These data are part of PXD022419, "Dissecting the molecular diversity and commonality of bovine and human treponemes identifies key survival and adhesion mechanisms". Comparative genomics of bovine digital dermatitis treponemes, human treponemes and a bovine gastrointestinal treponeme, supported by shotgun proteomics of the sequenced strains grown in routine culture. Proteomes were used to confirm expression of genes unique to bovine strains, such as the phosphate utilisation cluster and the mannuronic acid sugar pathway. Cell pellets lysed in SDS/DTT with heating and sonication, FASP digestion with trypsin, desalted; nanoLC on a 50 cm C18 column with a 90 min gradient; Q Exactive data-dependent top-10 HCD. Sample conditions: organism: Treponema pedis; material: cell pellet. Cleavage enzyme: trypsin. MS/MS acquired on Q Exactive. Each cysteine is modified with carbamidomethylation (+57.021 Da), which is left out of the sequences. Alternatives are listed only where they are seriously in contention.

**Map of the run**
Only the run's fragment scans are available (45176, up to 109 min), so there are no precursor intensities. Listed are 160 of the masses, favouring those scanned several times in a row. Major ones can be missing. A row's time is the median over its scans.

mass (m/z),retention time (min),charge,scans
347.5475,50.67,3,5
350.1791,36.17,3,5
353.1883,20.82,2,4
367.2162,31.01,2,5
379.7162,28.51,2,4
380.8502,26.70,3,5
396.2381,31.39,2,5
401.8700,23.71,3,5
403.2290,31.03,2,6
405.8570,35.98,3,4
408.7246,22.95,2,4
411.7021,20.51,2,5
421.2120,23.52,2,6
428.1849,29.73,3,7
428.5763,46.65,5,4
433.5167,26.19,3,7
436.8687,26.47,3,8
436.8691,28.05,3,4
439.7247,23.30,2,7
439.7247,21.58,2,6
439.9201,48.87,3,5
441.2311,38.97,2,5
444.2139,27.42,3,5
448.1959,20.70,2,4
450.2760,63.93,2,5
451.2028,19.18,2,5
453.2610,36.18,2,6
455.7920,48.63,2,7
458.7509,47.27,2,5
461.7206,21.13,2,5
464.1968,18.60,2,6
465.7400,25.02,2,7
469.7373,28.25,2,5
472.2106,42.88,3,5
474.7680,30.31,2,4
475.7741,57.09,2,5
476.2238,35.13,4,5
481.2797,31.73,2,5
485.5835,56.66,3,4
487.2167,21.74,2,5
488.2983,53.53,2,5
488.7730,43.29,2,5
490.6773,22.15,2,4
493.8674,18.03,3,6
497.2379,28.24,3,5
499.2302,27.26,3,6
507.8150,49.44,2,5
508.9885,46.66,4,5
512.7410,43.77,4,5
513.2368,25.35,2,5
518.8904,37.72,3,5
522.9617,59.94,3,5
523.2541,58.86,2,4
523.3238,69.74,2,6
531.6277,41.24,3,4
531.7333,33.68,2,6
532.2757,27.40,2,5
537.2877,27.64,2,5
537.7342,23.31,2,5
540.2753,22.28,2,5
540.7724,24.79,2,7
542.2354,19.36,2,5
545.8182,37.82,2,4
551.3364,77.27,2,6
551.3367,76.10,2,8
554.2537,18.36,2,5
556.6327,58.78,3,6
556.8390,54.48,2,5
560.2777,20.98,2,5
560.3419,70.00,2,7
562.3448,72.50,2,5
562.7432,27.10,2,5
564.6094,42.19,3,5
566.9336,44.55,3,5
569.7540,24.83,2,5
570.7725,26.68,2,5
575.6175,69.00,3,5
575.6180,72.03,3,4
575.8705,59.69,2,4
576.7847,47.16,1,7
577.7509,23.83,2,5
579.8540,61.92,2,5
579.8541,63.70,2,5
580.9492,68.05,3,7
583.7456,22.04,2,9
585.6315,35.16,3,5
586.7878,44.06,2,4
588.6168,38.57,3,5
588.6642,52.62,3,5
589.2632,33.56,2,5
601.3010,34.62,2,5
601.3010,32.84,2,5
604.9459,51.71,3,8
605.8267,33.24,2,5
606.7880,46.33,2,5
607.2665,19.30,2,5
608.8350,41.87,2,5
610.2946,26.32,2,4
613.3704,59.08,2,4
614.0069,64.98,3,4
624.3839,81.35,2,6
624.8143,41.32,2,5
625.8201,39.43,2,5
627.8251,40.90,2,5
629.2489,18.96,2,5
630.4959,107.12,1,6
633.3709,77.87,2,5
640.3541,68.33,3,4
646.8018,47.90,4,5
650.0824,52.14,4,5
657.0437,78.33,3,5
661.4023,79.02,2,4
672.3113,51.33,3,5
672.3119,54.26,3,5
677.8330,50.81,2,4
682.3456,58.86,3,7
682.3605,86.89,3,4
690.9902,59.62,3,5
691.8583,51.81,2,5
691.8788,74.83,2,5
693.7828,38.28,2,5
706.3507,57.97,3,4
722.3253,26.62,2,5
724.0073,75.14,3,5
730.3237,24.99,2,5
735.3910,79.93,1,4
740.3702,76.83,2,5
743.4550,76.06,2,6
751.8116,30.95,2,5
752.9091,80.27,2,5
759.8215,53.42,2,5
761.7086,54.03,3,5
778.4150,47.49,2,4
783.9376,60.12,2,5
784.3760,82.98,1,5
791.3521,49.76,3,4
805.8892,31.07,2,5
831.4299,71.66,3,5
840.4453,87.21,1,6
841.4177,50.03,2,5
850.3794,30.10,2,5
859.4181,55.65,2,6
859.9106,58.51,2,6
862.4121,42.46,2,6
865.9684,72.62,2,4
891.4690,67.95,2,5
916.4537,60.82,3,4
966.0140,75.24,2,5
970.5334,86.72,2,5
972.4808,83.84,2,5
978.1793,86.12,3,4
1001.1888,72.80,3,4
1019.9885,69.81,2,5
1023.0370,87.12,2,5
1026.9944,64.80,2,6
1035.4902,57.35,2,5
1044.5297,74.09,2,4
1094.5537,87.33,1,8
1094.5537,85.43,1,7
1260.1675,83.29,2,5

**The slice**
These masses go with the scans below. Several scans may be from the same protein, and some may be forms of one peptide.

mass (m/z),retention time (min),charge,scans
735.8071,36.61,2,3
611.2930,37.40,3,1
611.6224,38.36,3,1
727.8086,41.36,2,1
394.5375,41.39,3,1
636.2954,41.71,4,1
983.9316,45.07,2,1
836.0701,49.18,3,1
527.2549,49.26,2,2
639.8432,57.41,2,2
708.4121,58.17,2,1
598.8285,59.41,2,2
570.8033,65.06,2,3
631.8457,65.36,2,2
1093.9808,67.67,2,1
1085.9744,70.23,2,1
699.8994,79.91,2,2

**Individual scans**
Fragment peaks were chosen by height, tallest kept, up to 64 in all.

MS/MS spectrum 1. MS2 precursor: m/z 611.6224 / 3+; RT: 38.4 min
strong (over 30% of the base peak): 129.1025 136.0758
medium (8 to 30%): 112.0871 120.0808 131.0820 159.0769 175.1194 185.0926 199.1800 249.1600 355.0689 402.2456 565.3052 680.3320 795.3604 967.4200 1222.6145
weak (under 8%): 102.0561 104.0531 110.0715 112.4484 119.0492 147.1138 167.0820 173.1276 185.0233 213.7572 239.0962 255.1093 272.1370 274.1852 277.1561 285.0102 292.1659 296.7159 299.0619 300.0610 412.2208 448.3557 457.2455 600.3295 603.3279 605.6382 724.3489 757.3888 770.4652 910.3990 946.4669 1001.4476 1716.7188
Proposed peptides: {"YKPSINYGDN[+0.9840]DYLNR": "99%"}
Matched peaks: Y immonium (136.0758) | y_4+ (565.3052) | y_1+ (175.1194) | y_5+ (680.3320) | y_6+ (795.3604) | y_8+ (967.4200) | y_3+ (402.2456) | R-NH3 immonium (112.0871) | y_7+ (910.3990) | b_2+ (292.1659) | PSIN internal (412.2208) | y_2-NH3+ (272.1370)

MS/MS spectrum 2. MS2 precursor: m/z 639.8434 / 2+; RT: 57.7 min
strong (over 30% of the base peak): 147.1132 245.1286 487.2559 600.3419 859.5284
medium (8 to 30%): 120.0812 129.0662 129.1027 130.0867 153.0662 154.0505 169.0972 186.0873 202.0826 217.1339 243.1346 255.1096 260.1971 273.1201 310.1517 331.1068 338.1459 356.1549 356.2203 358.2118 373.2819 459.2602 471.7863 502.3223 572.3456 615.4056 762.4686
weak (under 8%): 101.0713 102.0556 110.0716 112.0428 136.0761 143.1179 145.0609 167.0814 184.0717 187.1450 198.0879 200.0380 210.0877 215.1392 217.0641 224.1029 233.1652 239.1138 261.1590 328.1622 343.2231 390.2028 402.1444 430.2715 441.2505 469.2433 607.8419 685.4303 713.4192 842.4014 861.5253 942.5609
Proposed peptides: {"AGGSM[+15.9949]PFLELLK": "99%"}
Matched peaks: y_7+ (859.5284) | PFLE internal (487.2559) | y_1+ (147.1132) | PFLEL internal (600.3419) | PF internal (245.1286) | F immonium (120.0812) | y_1-H2O+ (129.1027) | b_4-H2O+ (255.1096) | y_1-NH3+ (130.0867) | PF-CO internal (217.1339) | b_2+ (129.0662) | PFL internal (358.2118) | y_4+ (502.3223) | y_2+ (260.1971) | y_3+ (373.2819) | LE internal (243.1346) | b_3+ (186.0873) | y_5+ (615.4056) | LEL internal (356.2203) | y_6+ (762.4686) | b_5-CH4SO+ (356.1549) | GGS internal (202.0826) | b_4+ (273.1201) | b_5-H2O+ (402.1444) | a_2+ (101.0713) | GGS-H2O internal (184.0717) | FL-CO internal (233.1652) | FL internal (261.1590) | LE-CO internal (215.1392) | y_7++ (430.2715) | PFLELL internal (713.4192) | prec-CH4SO++ (607.8419) | b_9-CH4SO+ (842.4014) | GS internal (145.0609) | y_8-CH4SO+ (942.5609) | FLE internal (390.2028) | E immonium (102.0556)

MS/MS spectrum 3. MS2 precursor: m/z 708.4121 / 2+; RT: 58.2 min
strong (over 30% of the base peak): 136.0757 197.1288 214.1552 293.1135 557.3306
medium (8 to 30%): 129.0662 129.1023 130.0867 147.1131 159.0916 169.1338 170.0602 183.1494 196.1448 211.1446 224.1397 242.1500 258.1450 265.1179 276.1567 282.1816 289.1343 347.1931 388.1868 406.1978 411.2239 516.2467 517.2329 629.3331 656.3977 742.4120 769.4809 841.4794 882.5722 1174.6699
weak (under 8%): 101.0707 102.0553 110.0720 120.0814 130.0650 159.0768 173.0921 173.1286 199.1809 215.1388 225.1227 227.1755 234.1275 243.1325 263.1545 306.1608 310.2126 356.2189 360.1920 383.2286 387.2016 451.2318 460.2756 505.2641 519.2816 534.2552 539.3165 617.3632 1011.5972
Proposed peptides: {"QIYELIVPIAEK": "99%"}
Matched peaks: y_5+ (557.3306) | Y immonium (136.0757) | a_2+ (214.1552) | YE internal (293.1135) | VP internal (197.1288) | y_3+ (347.1931) | y_6+ (656.3977) | IYE internal (406.1978) | y_1+ (147.1131) | y_1-H2O+ (129.1023) | PIAE internal (411.2239) | PIA internal (282.1816) | b_2+ (242.1500) | b_2-H2O+ (224.1397) | b_5-H2O+ (629.3331) | PI-CO internal (183.1494) | b_6-H2O+ (742.4120) | PI internal (211.1446) | y_7+ (769.4809) | b_3-NH3+ (388.1868) | b_4-NH3+ (517.2329) | b_4-H2O+ (516.2467) | VP-CO internal (169.1338) | y_2-H2O+ (258.1450) | y_2+ (276.1567) | YE-CO internal (265.1179) | b_7-H2O+ (841.4794) | y_8+ (882.5722) | y_10+ (1174.6699) | y_1-NH3+ (130.0867) | a_1+ (101.0707) | y_9+ (1011.5972) | EL internal (243.1325) | ELI internal (356.2189) | IYEL internal (519.2816) | LI internal (227.1755) | LI-CO internal (199.1809) | b_3-H2O+ (387.2016) | EL-CO internal (215.1388) | E immonium (102.0553) | b_2-NH3+ (225.1227) | y_5-H2O+ (539.3165) | IVP internal (310.2126) | b_4+ (534.2552) | y_4+ (460.2756)

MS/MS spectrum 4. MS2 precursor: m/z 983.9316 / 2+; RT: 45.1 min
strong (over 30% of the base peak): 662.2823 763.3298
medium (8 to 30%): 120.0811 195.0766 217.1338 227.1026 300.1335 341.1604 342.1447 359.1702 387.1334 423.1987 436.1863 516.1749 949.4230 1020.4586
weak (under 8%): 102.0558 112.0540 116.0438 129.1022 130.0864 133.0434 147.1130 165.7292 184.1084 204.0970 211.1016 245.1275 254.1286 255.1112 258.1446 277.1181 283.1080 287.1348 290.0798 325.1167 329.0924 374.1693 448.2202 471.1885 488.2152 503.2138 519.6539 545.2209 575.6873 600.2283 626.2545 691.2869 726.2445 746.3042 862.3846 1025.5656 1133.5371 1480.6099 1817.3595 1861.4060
Proposed peptides: {"NPFEEGCIASVTPECEK": "99%"}
Matched peaks: y_5+ (662.2823) | y_6+ (763.3298) | F immonium (120.0811) | y_3+ (436.1863) | b_3-NH3+ (342.1447) | y_9+ (1020.4586) | y_8+ (949.4230) | b_3+ (359.1702) | PECE internal (516.1749) | PEC internal (387.1334) | b_3-H2O+ (341.1604) | b_2-NH3+ (195.0766) | PF-CO internal (217.1338) | PE internal (227.1026) | PF internal (245.1275) | PFEE internal (503.2138) | b_4+ (488.2152) | a_2+ (184.1084) | C(cam) immonium (133.0434) | PFE internal (374.1693) | y_10+ (1133.5371) | FE internal (277.1181) | y_1+ (147.1130) | y_1-NH3+ (130.0864) | EC internal (290.0798) | y_1-H2O+ (129.1022) | b_5-NH3+ (600.2283) | y_7+ (862.3846) | y_6-NH3+ (746.3042) | b_4-NH3+ (471.1885) | y_2-H2O+ (258.1446) | E immonium (102.0558)

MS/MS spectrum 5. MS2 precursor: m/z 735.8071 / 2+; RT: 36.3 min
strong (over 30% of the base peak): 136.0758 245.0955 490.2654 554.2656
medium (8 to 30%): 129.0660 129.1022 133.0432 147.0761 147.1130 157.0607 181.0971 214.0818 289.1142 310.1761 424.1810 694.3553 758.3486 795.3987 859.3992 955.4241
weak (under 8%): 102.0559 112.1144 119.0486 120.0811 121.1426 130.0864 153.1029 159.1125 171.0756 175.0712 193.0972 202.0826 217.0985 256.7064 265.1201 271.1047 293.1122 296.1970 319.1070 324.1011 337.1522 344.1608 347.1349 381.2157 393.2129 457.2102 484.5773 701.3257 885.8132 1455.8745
Proposed peptides: {"SSGGYCTGFPM[+15.9949]YK": "99%"}
Matched peaks: Y immonium (136.0758) | y_4-CH4SO+ (490.2654) | y_4+ (554.2656) | PM[+15.9949] internal (245.0955) | y_2+ (310.1761) | C(cam) immonium (133.0432) | y_7-CH4SO+ (795.3987) | y_6-CH4SO+ (694.3553) | b_3-H2O+ (214.0818) | b_2-H2O+ (157.0607) | y_7+ (859.3992) | y_1-H2O+ (129.1022) | a_2+ (147.0761) | y_1+ (147.1130) | y_6+ (758.3486) | b_4+ (289.1142) | y_3+ (457.2102) | b_2+ (175.0712) | F immonium (120.0811) | b_4-H2O+ (271.1047) | y_1-NH3+ (130.0864) | y_3-CH4SO+ (393.2129) | y_5+ (701.3257) | SGG internal (202.0826) | CTG internal (319.1070) | YC internal (324.1011) | PM[+15.9949]-CO internal (217.0985)

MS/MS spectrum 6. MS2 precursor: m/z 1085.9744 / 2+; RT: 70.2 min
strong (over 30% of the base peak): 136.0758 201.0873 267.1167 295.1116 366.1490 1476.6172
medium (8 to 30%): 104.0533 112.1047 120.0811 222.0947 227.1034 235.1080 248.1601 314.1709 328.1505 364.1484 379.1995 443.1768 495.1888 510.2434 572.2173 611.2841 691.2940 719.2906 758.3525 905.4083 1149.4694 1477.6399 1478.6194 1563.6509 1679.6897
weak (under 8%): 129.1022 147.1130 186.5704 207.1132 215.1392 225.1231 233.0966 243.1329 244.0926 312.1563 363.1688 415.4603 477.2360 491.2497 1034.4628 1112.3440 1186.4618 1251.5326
Proposed peptides: {"MYAELSPETDEFFTMMTK": "99%"}
Matched peaks: a_2+ (267.1167) | b_2+ (295.1116) | b_3+ (366.1490) | AE internal (201.0873) | y_12+ (1476.6172) | Y immonium (136.0758) | AEL internal (314.1709) | YAE internal (364.1484) | y_5+ (611.2841) | YA internal (235.1080) | PETD internal (443.1768) | M immonium (104.0533) | PETDE internal (572.2173) | y_2+ (248.1601) | y_7+ (905.4083) | PETDEF internal (719.2906) | y_13+ (1563.6509) | y_6+ (758.3525) | y_3+ (379.1995) | b_4+ (495.1888) | F immonium (120.0811) | PE internal (227.1034) | y_4+ (510.2434) | PET internal (328.1505) | y_8+ (1034.4628) | YAEL internal (477.2360) | TM internal (233.0966) | EL internal (243.1329) | EL-CO internal (215.1392) | EL-H2O internal (225.1231) | YA-CO internal (207.1132) | y_1+ (147.1130) | y_1-H2O+ (129.1022)

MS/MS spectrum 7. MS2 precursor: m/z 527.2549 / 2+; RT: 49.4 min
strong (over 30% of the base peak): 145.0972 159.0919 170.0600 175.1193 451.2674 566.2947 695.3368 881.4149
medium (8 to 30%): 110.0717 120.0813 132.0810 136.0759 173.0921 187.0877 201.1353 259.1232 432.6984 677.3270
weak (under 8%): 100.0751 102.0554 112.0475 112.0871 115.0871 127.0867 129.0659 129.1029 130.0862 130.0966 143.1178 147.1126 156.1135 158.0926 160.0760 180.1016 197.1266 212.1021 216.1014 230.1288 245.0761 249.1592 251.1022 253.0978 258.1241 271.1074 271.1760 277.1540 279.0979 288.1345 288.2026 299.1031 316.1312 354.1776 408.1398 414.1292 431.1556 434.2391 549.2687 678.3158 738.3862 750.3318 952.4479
Proposed peptides: {"TAWEDYLR": "99%"}
Matched peaks: W immonium (159.0919) | a_2+ (145.0972) | y_5+ (695.3368) | y_6+ (881.4149) | y_3+ (451.2674) | y_4+ (566.2947) | y_1+ (175.1193) | b_2+ (173.0921) | Y immonium (136.0759) | y_5-H2O+ (677.3270) | y_6-NH3++ (432.6984) | y_2-NH3+ (271.1760) | y_1-NH3+ (158.0926) | y_7+ (952.4479) | y_2+ (288.2026) | WED internal (431.1556) | AW-CO internal (230.1288) | EDY internal (408.1398) | WE internal (316.1312) | YL-CO internal (249.1592) | y_3-NH3+ (434.2391) | y_5-NH3+ (678.3158) | y_4-NH3+ (549.2687) | ED internal (245.0761) | DY internal (279.0979) | DY-CO internal (251.1022) | AW internal (258.1241) | R-NH3 immonium (112.0871) | WE-CO internal (288.1345) | E immonium (102.0554) | YL internal (277.1540)

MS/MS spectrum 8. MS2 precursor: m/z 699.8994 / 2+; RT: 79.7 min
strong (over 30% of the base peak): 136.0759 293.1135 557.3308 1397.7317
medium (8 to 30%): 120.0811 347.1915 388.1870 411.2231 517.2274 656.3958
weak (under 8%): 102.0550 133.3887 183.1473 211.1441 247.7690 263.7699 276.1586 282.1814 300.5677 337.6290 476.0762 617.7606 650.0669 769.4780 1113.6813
Against scan 3, this peptide measures about 17.03 Da lighter. Recurring here: that scan's y_2+, y_3+, y_5+, y_6+ and y_7+. Moved by the same mass: scan 3's b_4+ to 517.2274.
Proposed peptides: {"[-17.0265]-QIYELIVPIAEK": "99%"}
Matched peaks: Y immonium (136.0759) | y_5+ (557.3308) | YE internal (293.1135) | b_3+ (388.1870) | y_3+ (347.1915) | y_6+ (656.3958) | PIAE internal (411.2231) | b_4+ (517.2274) | y_7+ (769.4780) | PIA internal (282.1814) | PI-CO internal (183.1473) | PI internal (211.1441) | E immonium (102.0550) | y_2+ (276.1586)

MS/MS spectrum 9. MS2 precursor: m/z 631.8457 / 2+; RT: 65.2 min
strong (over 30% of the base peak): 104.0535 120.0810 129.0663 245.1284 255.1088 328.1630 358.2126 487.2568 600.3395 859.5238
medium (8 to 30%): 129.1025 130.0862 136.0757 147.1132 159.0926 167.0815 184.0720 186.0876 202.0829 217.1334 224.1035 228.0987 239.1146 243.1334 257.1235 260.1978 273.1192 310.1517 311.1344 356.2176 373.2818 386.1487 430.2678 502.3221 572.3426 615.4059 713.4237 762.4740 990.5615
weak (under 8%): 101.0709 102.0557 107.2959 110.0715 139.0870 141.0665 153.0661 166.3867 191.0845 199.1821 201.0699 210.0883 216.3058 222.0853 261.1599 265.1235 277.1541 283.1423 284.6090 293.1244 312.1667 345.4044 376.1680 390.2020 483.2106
Against scan 2, this peptide measures about 16.00 Da lighter. Recurring here: scan 2's y_1+, y_2+, y_3+, y_4+, y_5+, y_6+, y_7+ and y_7++.
Proposed peptides: {"AGGSMPFLELLK": "99%"}
Matched peaks: y_7+ (859.5238) | PFLE internal (487.2568) | PFLEL internal (600.3395) | PF internal (245.1284) | b_2+ (129.0663) | b_4-H2O+ (255.1088) | PFL internal (358.2126) | F immonium (120.0810) | M immonium (104.0535) | y_1+ (147.1132) | PF-CO internal (217.1334) | y_1-H2O+ (129.1025) | b_4+ (273.1192) | LE internal (243.1334) | b_3+ (186.0876) | GGS internal (202.0829) | y_3+ (373.2818) | y_4+ (502.3221) | LEL internal (356.2176) | y_7++ (430.2678) | y_2+ (260.1978) | y_5+ (615.4059) | y_1-NH3+ (130.0862) | y_6+ (762.4740) | GGS-H2O internal (184.0720) | b_5-H2O+ (386.1487) | PFLELL internal (713.4237) | y_8+ (990.5615) | FL internal (261.1599) | FLE internal (390.2020) | MPF internal (376.1680) | E immonium (102.0557) | b_6-H2O+ (483.2106) | a_2+ (101.0709)

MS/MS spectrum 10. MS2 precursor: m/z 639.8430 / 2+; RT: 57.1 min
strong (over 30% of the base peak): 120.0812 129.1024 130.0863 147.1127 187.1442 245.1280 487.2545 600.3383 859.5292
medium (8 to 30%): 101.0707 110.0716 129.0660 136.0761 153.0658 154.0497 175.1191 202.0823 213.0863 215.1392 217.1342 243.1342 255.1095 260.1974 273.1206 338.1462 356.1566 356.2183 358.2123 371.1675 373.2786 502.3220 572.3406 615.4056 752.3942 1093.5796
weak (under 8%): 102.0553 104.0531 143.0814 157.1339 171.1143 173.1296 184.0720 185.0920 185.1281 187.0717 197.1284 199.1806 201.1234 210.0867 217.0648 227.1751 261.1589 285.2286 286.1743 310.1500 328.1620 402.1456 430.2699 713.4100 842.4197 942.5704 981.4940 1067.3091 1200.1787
Same precursor as scan 2. Recurring here: scan 2's b_4+, y_1+, y_2+, y_3+, y_4+, y_5+, y_7+ and y_7++.
Proposed peptides: {"AGGSM[+15.9949]PFLELLK": "99%"}
Matched peaks: y_7+ (859.5292) | F immonium (120.0812) | y_1+ (147.1127) | PFLE internal (487.2545) | y_1-H2O+ (129.1024) | y_1-NH3+ (130.0863) | PFLEL internal (600.3383) | b_2+ (129.0660) | PFL internal (358.2123) | y_2+ (260.1974) | LEL internal (356.2183) | y_4+ (502.3220) | a_2+ (101.0707) | b_4-H2O+ (255.1095) | b_4+ (273.1206) | b_5-CH4SO+ (356.1566) | GGS internal (202.0823) | y_3+ (373.2786) | y_5+ (615.4056) | y_9+ (1093.5796) | b_5-H2O+ (402.1456) | E immonium (102.0553) | y_8-CH4SO+ (942.5704) | GGS-H2O internal (184.0720) | M immonium (104.0531) | y_7++ (430.2699)

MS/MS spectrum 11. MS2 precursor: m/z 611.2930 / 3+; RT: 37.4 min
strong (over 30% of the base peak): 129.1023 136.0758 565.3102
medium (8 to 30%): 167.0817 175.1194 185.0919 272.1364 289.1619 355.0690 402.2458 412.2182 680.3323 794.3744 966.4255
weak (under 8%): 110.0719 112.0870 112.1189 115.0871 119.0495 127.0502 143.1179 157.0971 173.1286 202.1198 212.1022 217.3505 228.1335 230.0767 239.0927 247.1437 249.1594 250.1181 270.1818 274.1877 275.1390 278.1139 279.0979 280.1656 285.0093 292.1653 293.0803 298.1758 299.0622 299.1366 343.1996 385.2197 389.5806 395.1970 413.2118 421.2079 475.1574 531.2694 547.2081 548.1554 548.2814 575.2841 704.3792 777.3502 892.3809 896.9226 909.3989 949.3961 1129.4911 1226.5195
Relative to scan 1, this peptide measures about 0.99 Da lighter. Shared peaks include that scan's b_2+, y_1+, y_3+, y_4+ and y_5+. Shifted by that mass: that scan's y_6+ to 794.3744, y_7+ to 909.3989, y_8+ to 966.4255.
Proposed peptides: {"YKPSINYGDNDYLNR": "98%"}
Matched peaks: Y immonium (136.0758) | y_4+ (565.3102) | y_3+ (402.2458) | y_8+ (966.4255) | y_1+ (175.1194) | y_6+ (794.3744) | y_5+ (680.3323) | PS internal (185.0919) | y_2-NH3+ (272.1364) | PSIN internal (412.2182) | y_2+ (289.1619) | PS-H2O internal (167.0817) | PS-CO internal (157.0971) | b_2+ (292.1653) | PSI-H2O internal (280.1656) | y_9+ (1129.4911) | y_7+ (909.3989) | NY-CO internal (250.1181) | y_7-NH3+ (892.3809) | y_8-NH3+ (949.3961) | PSI internal (298.1758) | DN internal (230.0767) | y_6-NH3+ (777.3502) | y_3-NH3+ (385.2197) | y_4-NH3+ (548.2814) | y_10-NH3+ (1226.5195) | NY internal (278.1139) | b_2-NH3+ (275.1390) | PSINY internal (575.2841) | R-NH3 immonium (112.0870) | DY internal (279.0979) | IN internal (228.1335)

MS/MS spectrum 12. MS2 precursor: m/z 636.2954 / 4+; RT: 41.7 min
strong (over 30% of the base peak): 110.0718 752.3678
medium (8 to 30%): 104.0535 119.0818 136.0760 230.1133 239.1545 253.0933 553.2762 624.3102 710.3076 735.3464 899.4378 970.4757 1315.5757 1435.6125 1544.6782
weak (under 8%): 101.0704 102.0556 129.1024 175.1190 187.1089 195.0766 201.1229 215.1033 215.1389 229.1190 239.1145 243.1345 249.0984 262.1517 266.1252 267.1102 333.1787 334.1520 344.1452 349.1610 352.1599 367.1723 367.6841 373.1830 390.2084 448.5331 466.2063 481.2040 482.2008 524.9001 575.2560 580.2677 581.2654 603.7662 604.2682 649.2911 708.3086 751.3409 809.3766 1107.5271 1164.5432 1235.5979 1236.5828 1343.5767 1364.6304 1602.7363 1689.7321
Proposed peptides: {"TQHDVEVMTHEAGHAFQAYQSR": "99%"}
Matched peaks: H immonium (110.0718) | y_6+ (752.3678) | y_5+ (624.3102) | y_7+ (899.4378) | Y immonium (136.0760) | y_4+ (553.2762) | HD internal (253.0933) | y_8+ (970.4757) | b_13+ (1435.6125) | y_6-NH3+ (735.3464) | b_6+ (710.3076) | b_2+ (230.1133) | M immonium (104.0535) | Q immonium (101.0704) | y_1+ (175.1190) | b_4+ (482.2008) | y_3+ (390.2084) | DV-CO internal (187.1089) | b_5+ (581.2654) | b_3+ (367.1723) | b_7+ (809.3766) | VE-CO internal (201.1229) | TH internal (239.1145) | y_11+ (1235.5979) | HDVE internal (481.2040) | y_13++ (751.3409) | y_14+ (1602.7363) | y_10+ (1164.5432) | QH internal (266.1252) | E immonium (102.0556) | y_2+ (262.1517) | b_3-H2O+ (349.1610) | DV internal (215.1033) | y_6-H2O++ (367.6841) | HE-H2O internal (249.0984) | HE internal (267.1102) | DVE internal (344.1452) | y_3-NH3+ (373.1830) | y_12+ (1364.6304) | VE internal (229.1190) | b_14+++ (524.9001) | y_9+ (1107.5271) | HDV internal (352.1599)

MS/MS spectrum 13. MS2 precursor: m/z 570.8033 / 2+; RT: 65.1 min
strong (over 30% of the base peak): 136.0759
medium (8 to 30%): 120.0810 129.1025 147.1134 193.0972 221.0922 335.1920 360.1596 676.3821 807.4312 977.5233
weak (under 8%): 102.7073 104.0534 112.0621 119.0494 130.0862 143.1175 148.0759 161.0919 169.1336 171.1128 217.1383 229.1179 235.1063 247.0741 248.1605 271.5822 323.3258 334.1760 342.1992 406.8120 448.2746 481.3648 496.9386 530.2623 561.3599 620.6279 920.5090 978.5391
Proposed peptides: {"YGLMDLLSTK": "99%"}
Matched peaks: Y immonium (136.0759) | b_2+ (221.0922) | y_3+ (335.1920) | LMD internal (360.1596) | y_7+ (807.4312) | y_9+ (977.5233) | y_6+ (676.3821) | y_1+ (147.1134) | y_1-H2O+ (129.1025) | a_2+ (193.0972) | y_2+ (248.1605) | y_4+ (448.2746) | MD internal (247.0741) | GL-CO internal (143.1175) | y_5+ (561.3599) | DL internal (229.1179) | y_8+ (920.5090) | y_1-NH3+ (130.0862) | GL internal (171.1128) | DLL internal (342.1992) | b_3+ (334.1760) | M immonium (104.0534)

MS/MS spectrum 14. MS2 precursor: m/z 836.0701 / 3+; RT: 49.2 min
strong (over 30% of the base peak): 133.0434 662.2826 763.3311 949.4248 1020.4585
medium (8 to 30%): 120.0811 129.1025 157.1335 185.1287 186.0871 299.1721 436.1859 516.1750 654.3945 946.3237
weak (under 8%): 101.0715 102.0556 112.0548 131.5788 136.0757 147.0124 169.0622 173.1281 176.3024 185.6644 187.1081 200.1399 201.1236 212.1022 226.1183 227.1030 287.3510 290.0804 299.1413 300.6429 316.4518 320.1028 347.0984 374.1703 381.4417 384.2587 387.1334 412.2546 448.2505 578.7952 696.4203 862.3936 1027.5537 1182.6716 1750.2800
Compared with scan 4, this peptide measures about 539.34 Da heavier. Recurring here: that scan's y_3+, y_5+, y_6+, y_7+, y_8+ and y_9+. Shifted by that mass: scan 4's b_4+ to 1027.5537 (b_9+ here).
Proposed peptides: {"LANLKNPFEEGCIASVTPECEK": "99%"}
Matched peaks: y_5+ (662.2826) | y_6+ (763.3311) | y_9+ (1020.4585) | y_8+ (949.4248) | C(cam) immonium (133.0434) | b_3+ (299.1721) | b_2+ (185.1287) | y_3+ (436.1859) | a_2+ (157.1335) | y_1-H2O+ (129.1025) | F immonium (120.0811) | b_6+ (654.3945) | AN internal (186.0871) | PECE internal (516.1750) | b_4+ (412.2546) | PE internal (227.1030) | SV internal (187.1081) | PEC internal (387.1334) | y_7+ (862.3936) | b_10++ (578.7952) | b_9+ (1027.5537) | VT internal (201.1236) | a_4+ (384.2587) | EC internal (290.0804) | E immonium (102.0556) | VT-CO internal (173.1281) | NP internal (212.1022) | PFE internal (374.1703)

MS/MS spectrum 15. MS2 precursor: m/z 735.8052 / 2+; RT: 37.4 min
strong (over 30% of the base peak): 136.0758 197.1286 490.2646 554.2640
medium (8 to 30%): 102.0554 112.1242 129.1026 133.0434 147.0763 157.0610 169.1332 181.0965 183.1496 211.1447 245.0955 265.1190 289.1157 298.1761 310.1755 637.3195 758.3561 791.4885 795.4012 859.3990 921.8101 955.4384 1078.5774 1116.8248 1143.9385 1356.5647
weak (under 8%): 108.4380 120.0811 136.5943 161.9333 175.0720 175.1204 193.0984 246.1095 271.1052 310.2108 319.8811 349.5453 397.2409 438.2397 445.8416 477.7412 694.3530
The same precursor as scan 5. Shared peaks include that scan's b_2+, b_4+, y_2+, y_4+, y_6+ and y_7+.
Proposed peptides: {"SSGGYCTGFPM[+15.9949]YK": "99%"}
Matched peaks: Y immonium (136.0758) | y_4+ (554.2640) | y_4-CH4SO+ (490.2646) | C(cam) immonium (133.0434) | y_8-CH4SO+ (955.4384) | y_7+ (859.3990) | y_7-CH4SO+ (795.4012) | y_1-H2O+ (129.1026) | y_2+ (310.1755) | b_2-H2O+ (157.0610) | a_2+ (147.0763) | b_4+ (289.1157) | y_6+ (758.3561) | y_6-CH4SO+ (694.3530) | b_4-H2O+ (271.1052) | b_2+ (175.0720) | F immonium (120.0811)

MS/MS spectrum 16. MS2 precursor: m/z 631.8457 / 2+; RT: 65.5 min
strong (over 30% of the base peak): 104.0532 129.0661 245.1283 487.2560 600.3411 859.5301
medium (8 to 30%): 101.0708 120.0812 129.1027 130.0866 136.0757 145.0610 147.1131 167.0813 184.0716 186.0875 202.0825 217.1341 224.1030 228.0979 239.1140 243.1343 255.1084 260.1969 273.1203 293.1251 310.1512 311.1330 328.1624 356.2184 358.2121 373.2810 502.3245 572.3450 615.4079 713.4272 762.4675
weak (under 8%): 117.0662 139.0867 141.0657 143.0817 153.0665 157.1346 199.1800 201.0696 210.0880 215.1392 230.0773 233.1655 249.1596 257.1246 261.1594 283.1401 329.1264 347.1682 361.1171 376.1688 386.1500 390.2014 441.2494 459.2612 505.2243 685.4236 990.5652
The same precursor as scan 9 and at about the same time. Shared peaks include scan 9's b_4+, y_1+, y_2+, y_3+, y_4+, y_5+, y_7+ and y_8+.
Proposed peptides: {"AGGSMPFLELLK": "99%"}
Matched peaks: y_7+ (859.5301) | PFLE internal (487.2560) | PFLEL internal (600.3411) | M immonium (104.0532) | b_2+ (129.0661) | b_4-H2O+ (255.1084) | PFL internal (358.2121) | F immonium (120.0812) | y_1+ (147.1131) | b_4+ (273.1203) | b_3+ (186.0875) | GGS internal (202.0825) | LEL internal (356.2184) | y_3+ (373.2810) | y_5+ (615.4079) | y_4+ (502.3245) | y_2+ (260.1969) | y_1-H2O+ (129.1027) | PFLELL internal (713.4272) | a_2+ (101.0708) | GGS-H2O internal (184.0716) | y_1-NH3+ (130.0866) | FLE internal (390.2014) | MPF internal (376.1688) | b_5-H2O+ (386.1500) | y_8+ (990.5652)

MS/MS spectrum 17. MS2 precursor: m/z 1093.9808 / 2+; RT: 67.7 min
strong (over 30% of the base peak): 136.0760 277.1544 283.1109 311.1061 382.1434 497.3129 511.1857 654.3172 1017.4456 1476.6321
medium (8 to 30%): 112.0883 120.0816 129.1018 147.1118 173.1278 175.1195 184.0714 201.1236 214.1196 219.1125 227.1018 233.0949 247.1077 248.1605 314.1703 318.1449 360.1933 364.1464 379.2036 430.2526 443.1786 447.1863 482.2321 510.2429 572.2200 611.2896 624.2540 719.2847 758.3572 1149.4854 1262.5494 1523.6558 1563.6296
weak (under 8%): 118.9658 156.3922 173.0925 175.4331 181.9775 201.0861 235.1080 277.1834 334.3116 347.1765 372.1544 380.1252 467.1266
Relative to scan 6, the neutral mass is about 16.01 Da heavier. Shared peaks include that scan's y_1+, y_2+, y_3+, y_4+, y_5+, y_6+ and y_12+.
Proposed peptides: {"M[+15.9949]YAELSPETDEFFTMMTK": "90%"}
Matched peaks: b_2+ (311.1061) | b_3+ (382.1434) | a_2+ (283.1109) | Y immonium (136.0760) | y_12+ (1476.6321) | y_8-NH3+ (1017.4456) | b_4+ (511.1857) | b_3-CH4SO+ (318.1449) | b_2-CH4SO+ (247.1077) | PETDE internal (572.2200) | y_9+ (1149.4854) | y_6+ (758.3572) | y_4+ (510.2429) | PETDEF internal (719.2847) | y_5+ (611.2896) | PETD internal (443.1786) | LS internal (201.1236) | LS-CO internal (173.1278) | y_2+ (248.1605) | y_3+ (379.2036) | PE internal (227.1018) | F immonium (120.0816) | b_4-CH4SO+ (447.1863) | AEL internal (314.1703) | TM internal (233.0949) | y_1+ (147.1118) | y_1-H2O+ (129.1018) | AE internal (201.0861) | AE-CO internal (173.0925) | YA internal (235.1080)

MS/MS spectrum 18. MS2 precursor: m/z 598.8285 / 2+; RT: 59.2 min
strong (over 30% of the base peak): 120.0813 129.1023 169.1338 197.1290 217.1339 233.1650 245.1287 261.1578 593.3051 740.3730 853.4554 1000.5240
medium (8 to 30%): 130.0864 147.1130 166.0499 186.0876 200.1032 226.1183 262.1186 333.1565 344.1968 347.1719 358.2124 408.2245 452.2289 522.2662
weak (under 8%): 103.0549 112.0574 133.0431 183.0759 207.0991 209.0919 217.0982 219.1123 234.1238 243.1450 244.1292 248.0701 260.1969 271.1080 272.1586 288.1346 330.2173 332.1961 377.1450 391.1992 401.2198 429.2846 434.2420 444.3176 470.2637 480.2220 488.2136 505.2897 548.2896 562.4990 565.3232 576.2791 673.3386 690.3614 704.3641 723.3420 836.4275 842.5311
Proposed peptides: {"VPFIFANFNK": "99%"}
Matched peaks: PF-CO internal (217.1339) | PF internal (245.1287) | F immonium (120.0813) | y_6+ (740.3730) | y_2+ (261.1578) | y_7+ (853.4554) | y_1-H2O+ (129.1023) | y_5+ (593.3051) | y_8+ (1000.5240) | b_2+ (197.1290) | a_2+ (169.1338) | y_3+ (408.2245) | FAN internal (333.1565) | PFI internal (358.2124) | b_3+ (344.1968) | y_1+ (147.1130) | y_4+ (522.2662) | y_1-NH3+ (130.0864) | NF internal (262.1186) | AN internal (186.0876) | y_5-NH3+ (576.2791) | NF-CO internal (234.1238) | FA internal (219.1123) | y_2-NH3+ (244.1292) | FANF internal (480.2220) | y_6-NH3+ (723.3420) | PFIFAN internal (690.3614) | y_3-NH3+ (391.1992) | y_7-NH3+ (836.4275) | y_2-H2O+ (243.1450) | IFA internal (332.1961)

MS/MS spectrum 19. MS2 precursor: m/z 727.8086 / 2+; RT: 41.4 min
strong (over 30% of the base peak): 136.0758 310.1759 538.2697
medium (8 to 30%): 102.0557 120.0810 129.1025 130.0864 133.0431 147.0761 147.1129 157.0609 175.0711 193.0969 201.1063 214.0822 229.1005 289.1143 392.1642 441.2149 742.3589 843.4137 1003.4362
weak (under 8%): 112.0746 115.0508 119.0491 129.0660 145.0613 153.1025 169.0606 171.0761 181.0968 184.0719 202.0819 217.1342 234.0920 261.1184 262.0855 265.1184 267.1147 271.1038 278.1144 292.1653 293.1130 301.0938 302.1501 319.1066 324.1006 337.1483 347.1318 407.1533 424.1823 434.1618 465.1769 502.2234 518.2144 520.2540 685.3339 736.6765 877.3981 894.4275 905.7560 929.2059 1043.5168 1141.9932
Against scan 15, the neutral mass is about 15.99 Da lighter. Shared peaks include that scan's b_2+, b_4+ and y_2+. Moved by the same mass: scan 15's y_4+ to 538.2697, y_6+ to 742.3589, y_7+ to 843.4137.
Proposed peptides: {"SSGGYCTGFPMYK": "99%"}
Matched peaks: y_4+ (538.2697) | Y immonium (136.0758) | y_2+ (310.1759) | PM internal (229.1005) | y_1+ (147.1129) | y_8+ (1003.4362) | y_6+ (742.3589) | y_7+ (843.4137) | C(cam) immonium (133.0431) | PMY internal (392.1642) | y_1-H2O+ (129.1025) | PM-CO internal (201.1063) | b_3-H2O+ (214.0822) | a_2+ (147.0761) | y_1-NH3+ (130.0864) | b_2-H2O+ (157.0609) | F immonium (120.0810) | b_2+ (175.0711) | b_4+ (289.1143) | y_3+ (441.2149) | b_4-H2O+ (271.1038) | y_5+ (685.3339) | CTG internal (319.1066) | CT internal (262.0855) | SG internal (145.0613) | GFP internal (302.1501) | y_2-H2O+ (292.1653) | SGG internal (202.0819) | SGG-H2O internal (184.0719) | a_4+ (261.1184) | GGY internal (278.1144) | GG internal (115.0508) | y_8++ (502.2234) | YC internal (324.1006) | CT-CO internal (234.0920) | CTG-H2O internal (301.0938)

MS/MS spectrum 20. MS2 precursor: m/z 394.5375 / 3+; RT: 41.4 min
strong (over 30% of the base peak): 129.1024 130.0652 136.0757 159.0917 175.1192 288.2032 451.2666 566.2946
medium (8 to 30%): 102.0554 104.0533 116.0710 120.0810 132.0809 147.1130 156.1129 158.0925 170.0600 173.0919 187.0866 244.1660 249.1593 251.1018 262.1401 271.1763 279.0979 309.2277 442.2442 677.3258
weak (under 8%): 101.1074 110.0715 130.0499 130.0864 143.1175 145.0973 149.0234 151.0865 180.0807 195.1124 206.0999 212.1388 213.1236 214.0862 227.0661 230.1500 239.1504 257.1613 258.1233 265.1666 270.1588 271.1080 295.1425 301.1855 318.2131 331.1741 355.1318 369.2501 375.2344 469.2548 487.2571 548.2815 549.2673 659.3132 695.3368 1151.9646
Compared with scan 7, the neutral mass is about 128.10 Da heavier. Shared peaks include scan 7's y_1+, y_2+, y_3+, y_4+ and y_5+. Moved by the same mass: scan 7's b_2+ to 301.1855 (b_3+ here).
Proposed peptides: {"KTAWEDYLR": "99%"}
Matched peaks: W immonium (159.0917) | y_1+ (175.1192) | Y immonium (136.0757) | y_3+ (451.2666) | y_4+ (566.2946) | y_2+ (288.2032) | E immonium (102.0554) | y_5-H2O+ (677.3258) | DY-CO internal (251.1018) | y_2-NH3+ (271.1763) | y_1-NH3+ (158.0925) | TA internal (173.0919) | DY internal (279.0979) | TA-CO internal (145.0973) | y_5+ (695.3368) | b_2-H2O+ (212.1388) | AW internal (258.1233) | b_3+ (301.1855) | y_4-H2O+ (548.2815) | b_2+ (230.1500) | b_2-NH3+ (213.1236) | a_1+ (101.1074) | y_4-NH3+ (549.2673) | b_4-H2O+ (469.2548)

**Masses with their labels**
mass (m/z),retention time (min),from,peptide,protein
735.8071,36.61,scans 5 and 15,SSGGYCTGFPM[+15.9949]YK,Oligoendopeptidase F (S5ZYI4)
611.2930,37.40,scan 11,YKPSINYGDNDYLNR,Oligoendopeptidase F (S5ZYI4)
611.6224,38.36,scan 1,YKPSINYGDN[+0.9840]DYLNR,Oligoendopeptidase F (S5ZYI4)
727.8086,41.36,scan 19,SSGGYCTGFPMYK,Oligoendopeptidase F (S5ZYI4)
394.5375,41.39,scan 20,KTAWEDYLR,Oligoendopeptidase F (S5ZYI4)
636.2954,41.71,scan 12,TQHDVEVMTHEAGHAFQAYQSR,Oligoendopeptidase F (S5ZYI4)
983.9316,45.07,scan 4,NPFEEGCIASVTPECEK,Oligoendopeptidase F (S5ZYI4)
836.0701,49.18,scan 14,LANLKNPFEEGCIASVTPECEK,Oligoendopeptidase F (S5ZYI4)
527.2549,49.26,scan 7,TAWEDYLR,Oligoendopeptidase F (S5ZYI4)
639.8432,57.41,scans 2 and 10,AGGSM[+15.9949]PFLELLK,Oligoendopeptidase F (S5ZYI4)
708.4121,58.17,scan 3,QIYELIVPIAEK,Oligoendopeptidase F (S5ZYI4)
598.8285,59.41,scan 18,VPFIFANFNK,Oligoendopeptidase F (S5ZYI4)
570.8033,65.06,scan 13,YGLMDLLSTK,Oligoendopeptidase F (S5ZYI4)
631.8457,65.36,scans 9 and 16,AGGSMPFLELLK,Oligoendopeptidase F (S5ZYI4)
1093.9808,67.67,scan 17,M[+15.9949]YAELSPETDEFFTMMTK,Oligoendopeptidase F (S5ZYI4)
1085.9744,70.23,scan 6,MYAELSPETDEFFTMMTK,Oligoendopeptidase F (S5ZYI4)
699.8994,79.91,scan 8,[-17.0265]-QIYELIVPIAEK,Oligoendopeptidase F (S5ZYI4)

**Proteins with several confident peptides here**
- Scans 1, 2, 3, 4, 5, 6, 7, 8, 9, 10, 11, 12, 13, 14, 15, 16, 17, 18, 19 and 20: 12 peptides of Oligoendopeptidase F (TPE_0617, S5ZYI4, Treponema pedis). These scans cover residues 251-262, 306-333, 336-380, 468-482, 521-529 and 533-566 of its 576 residues.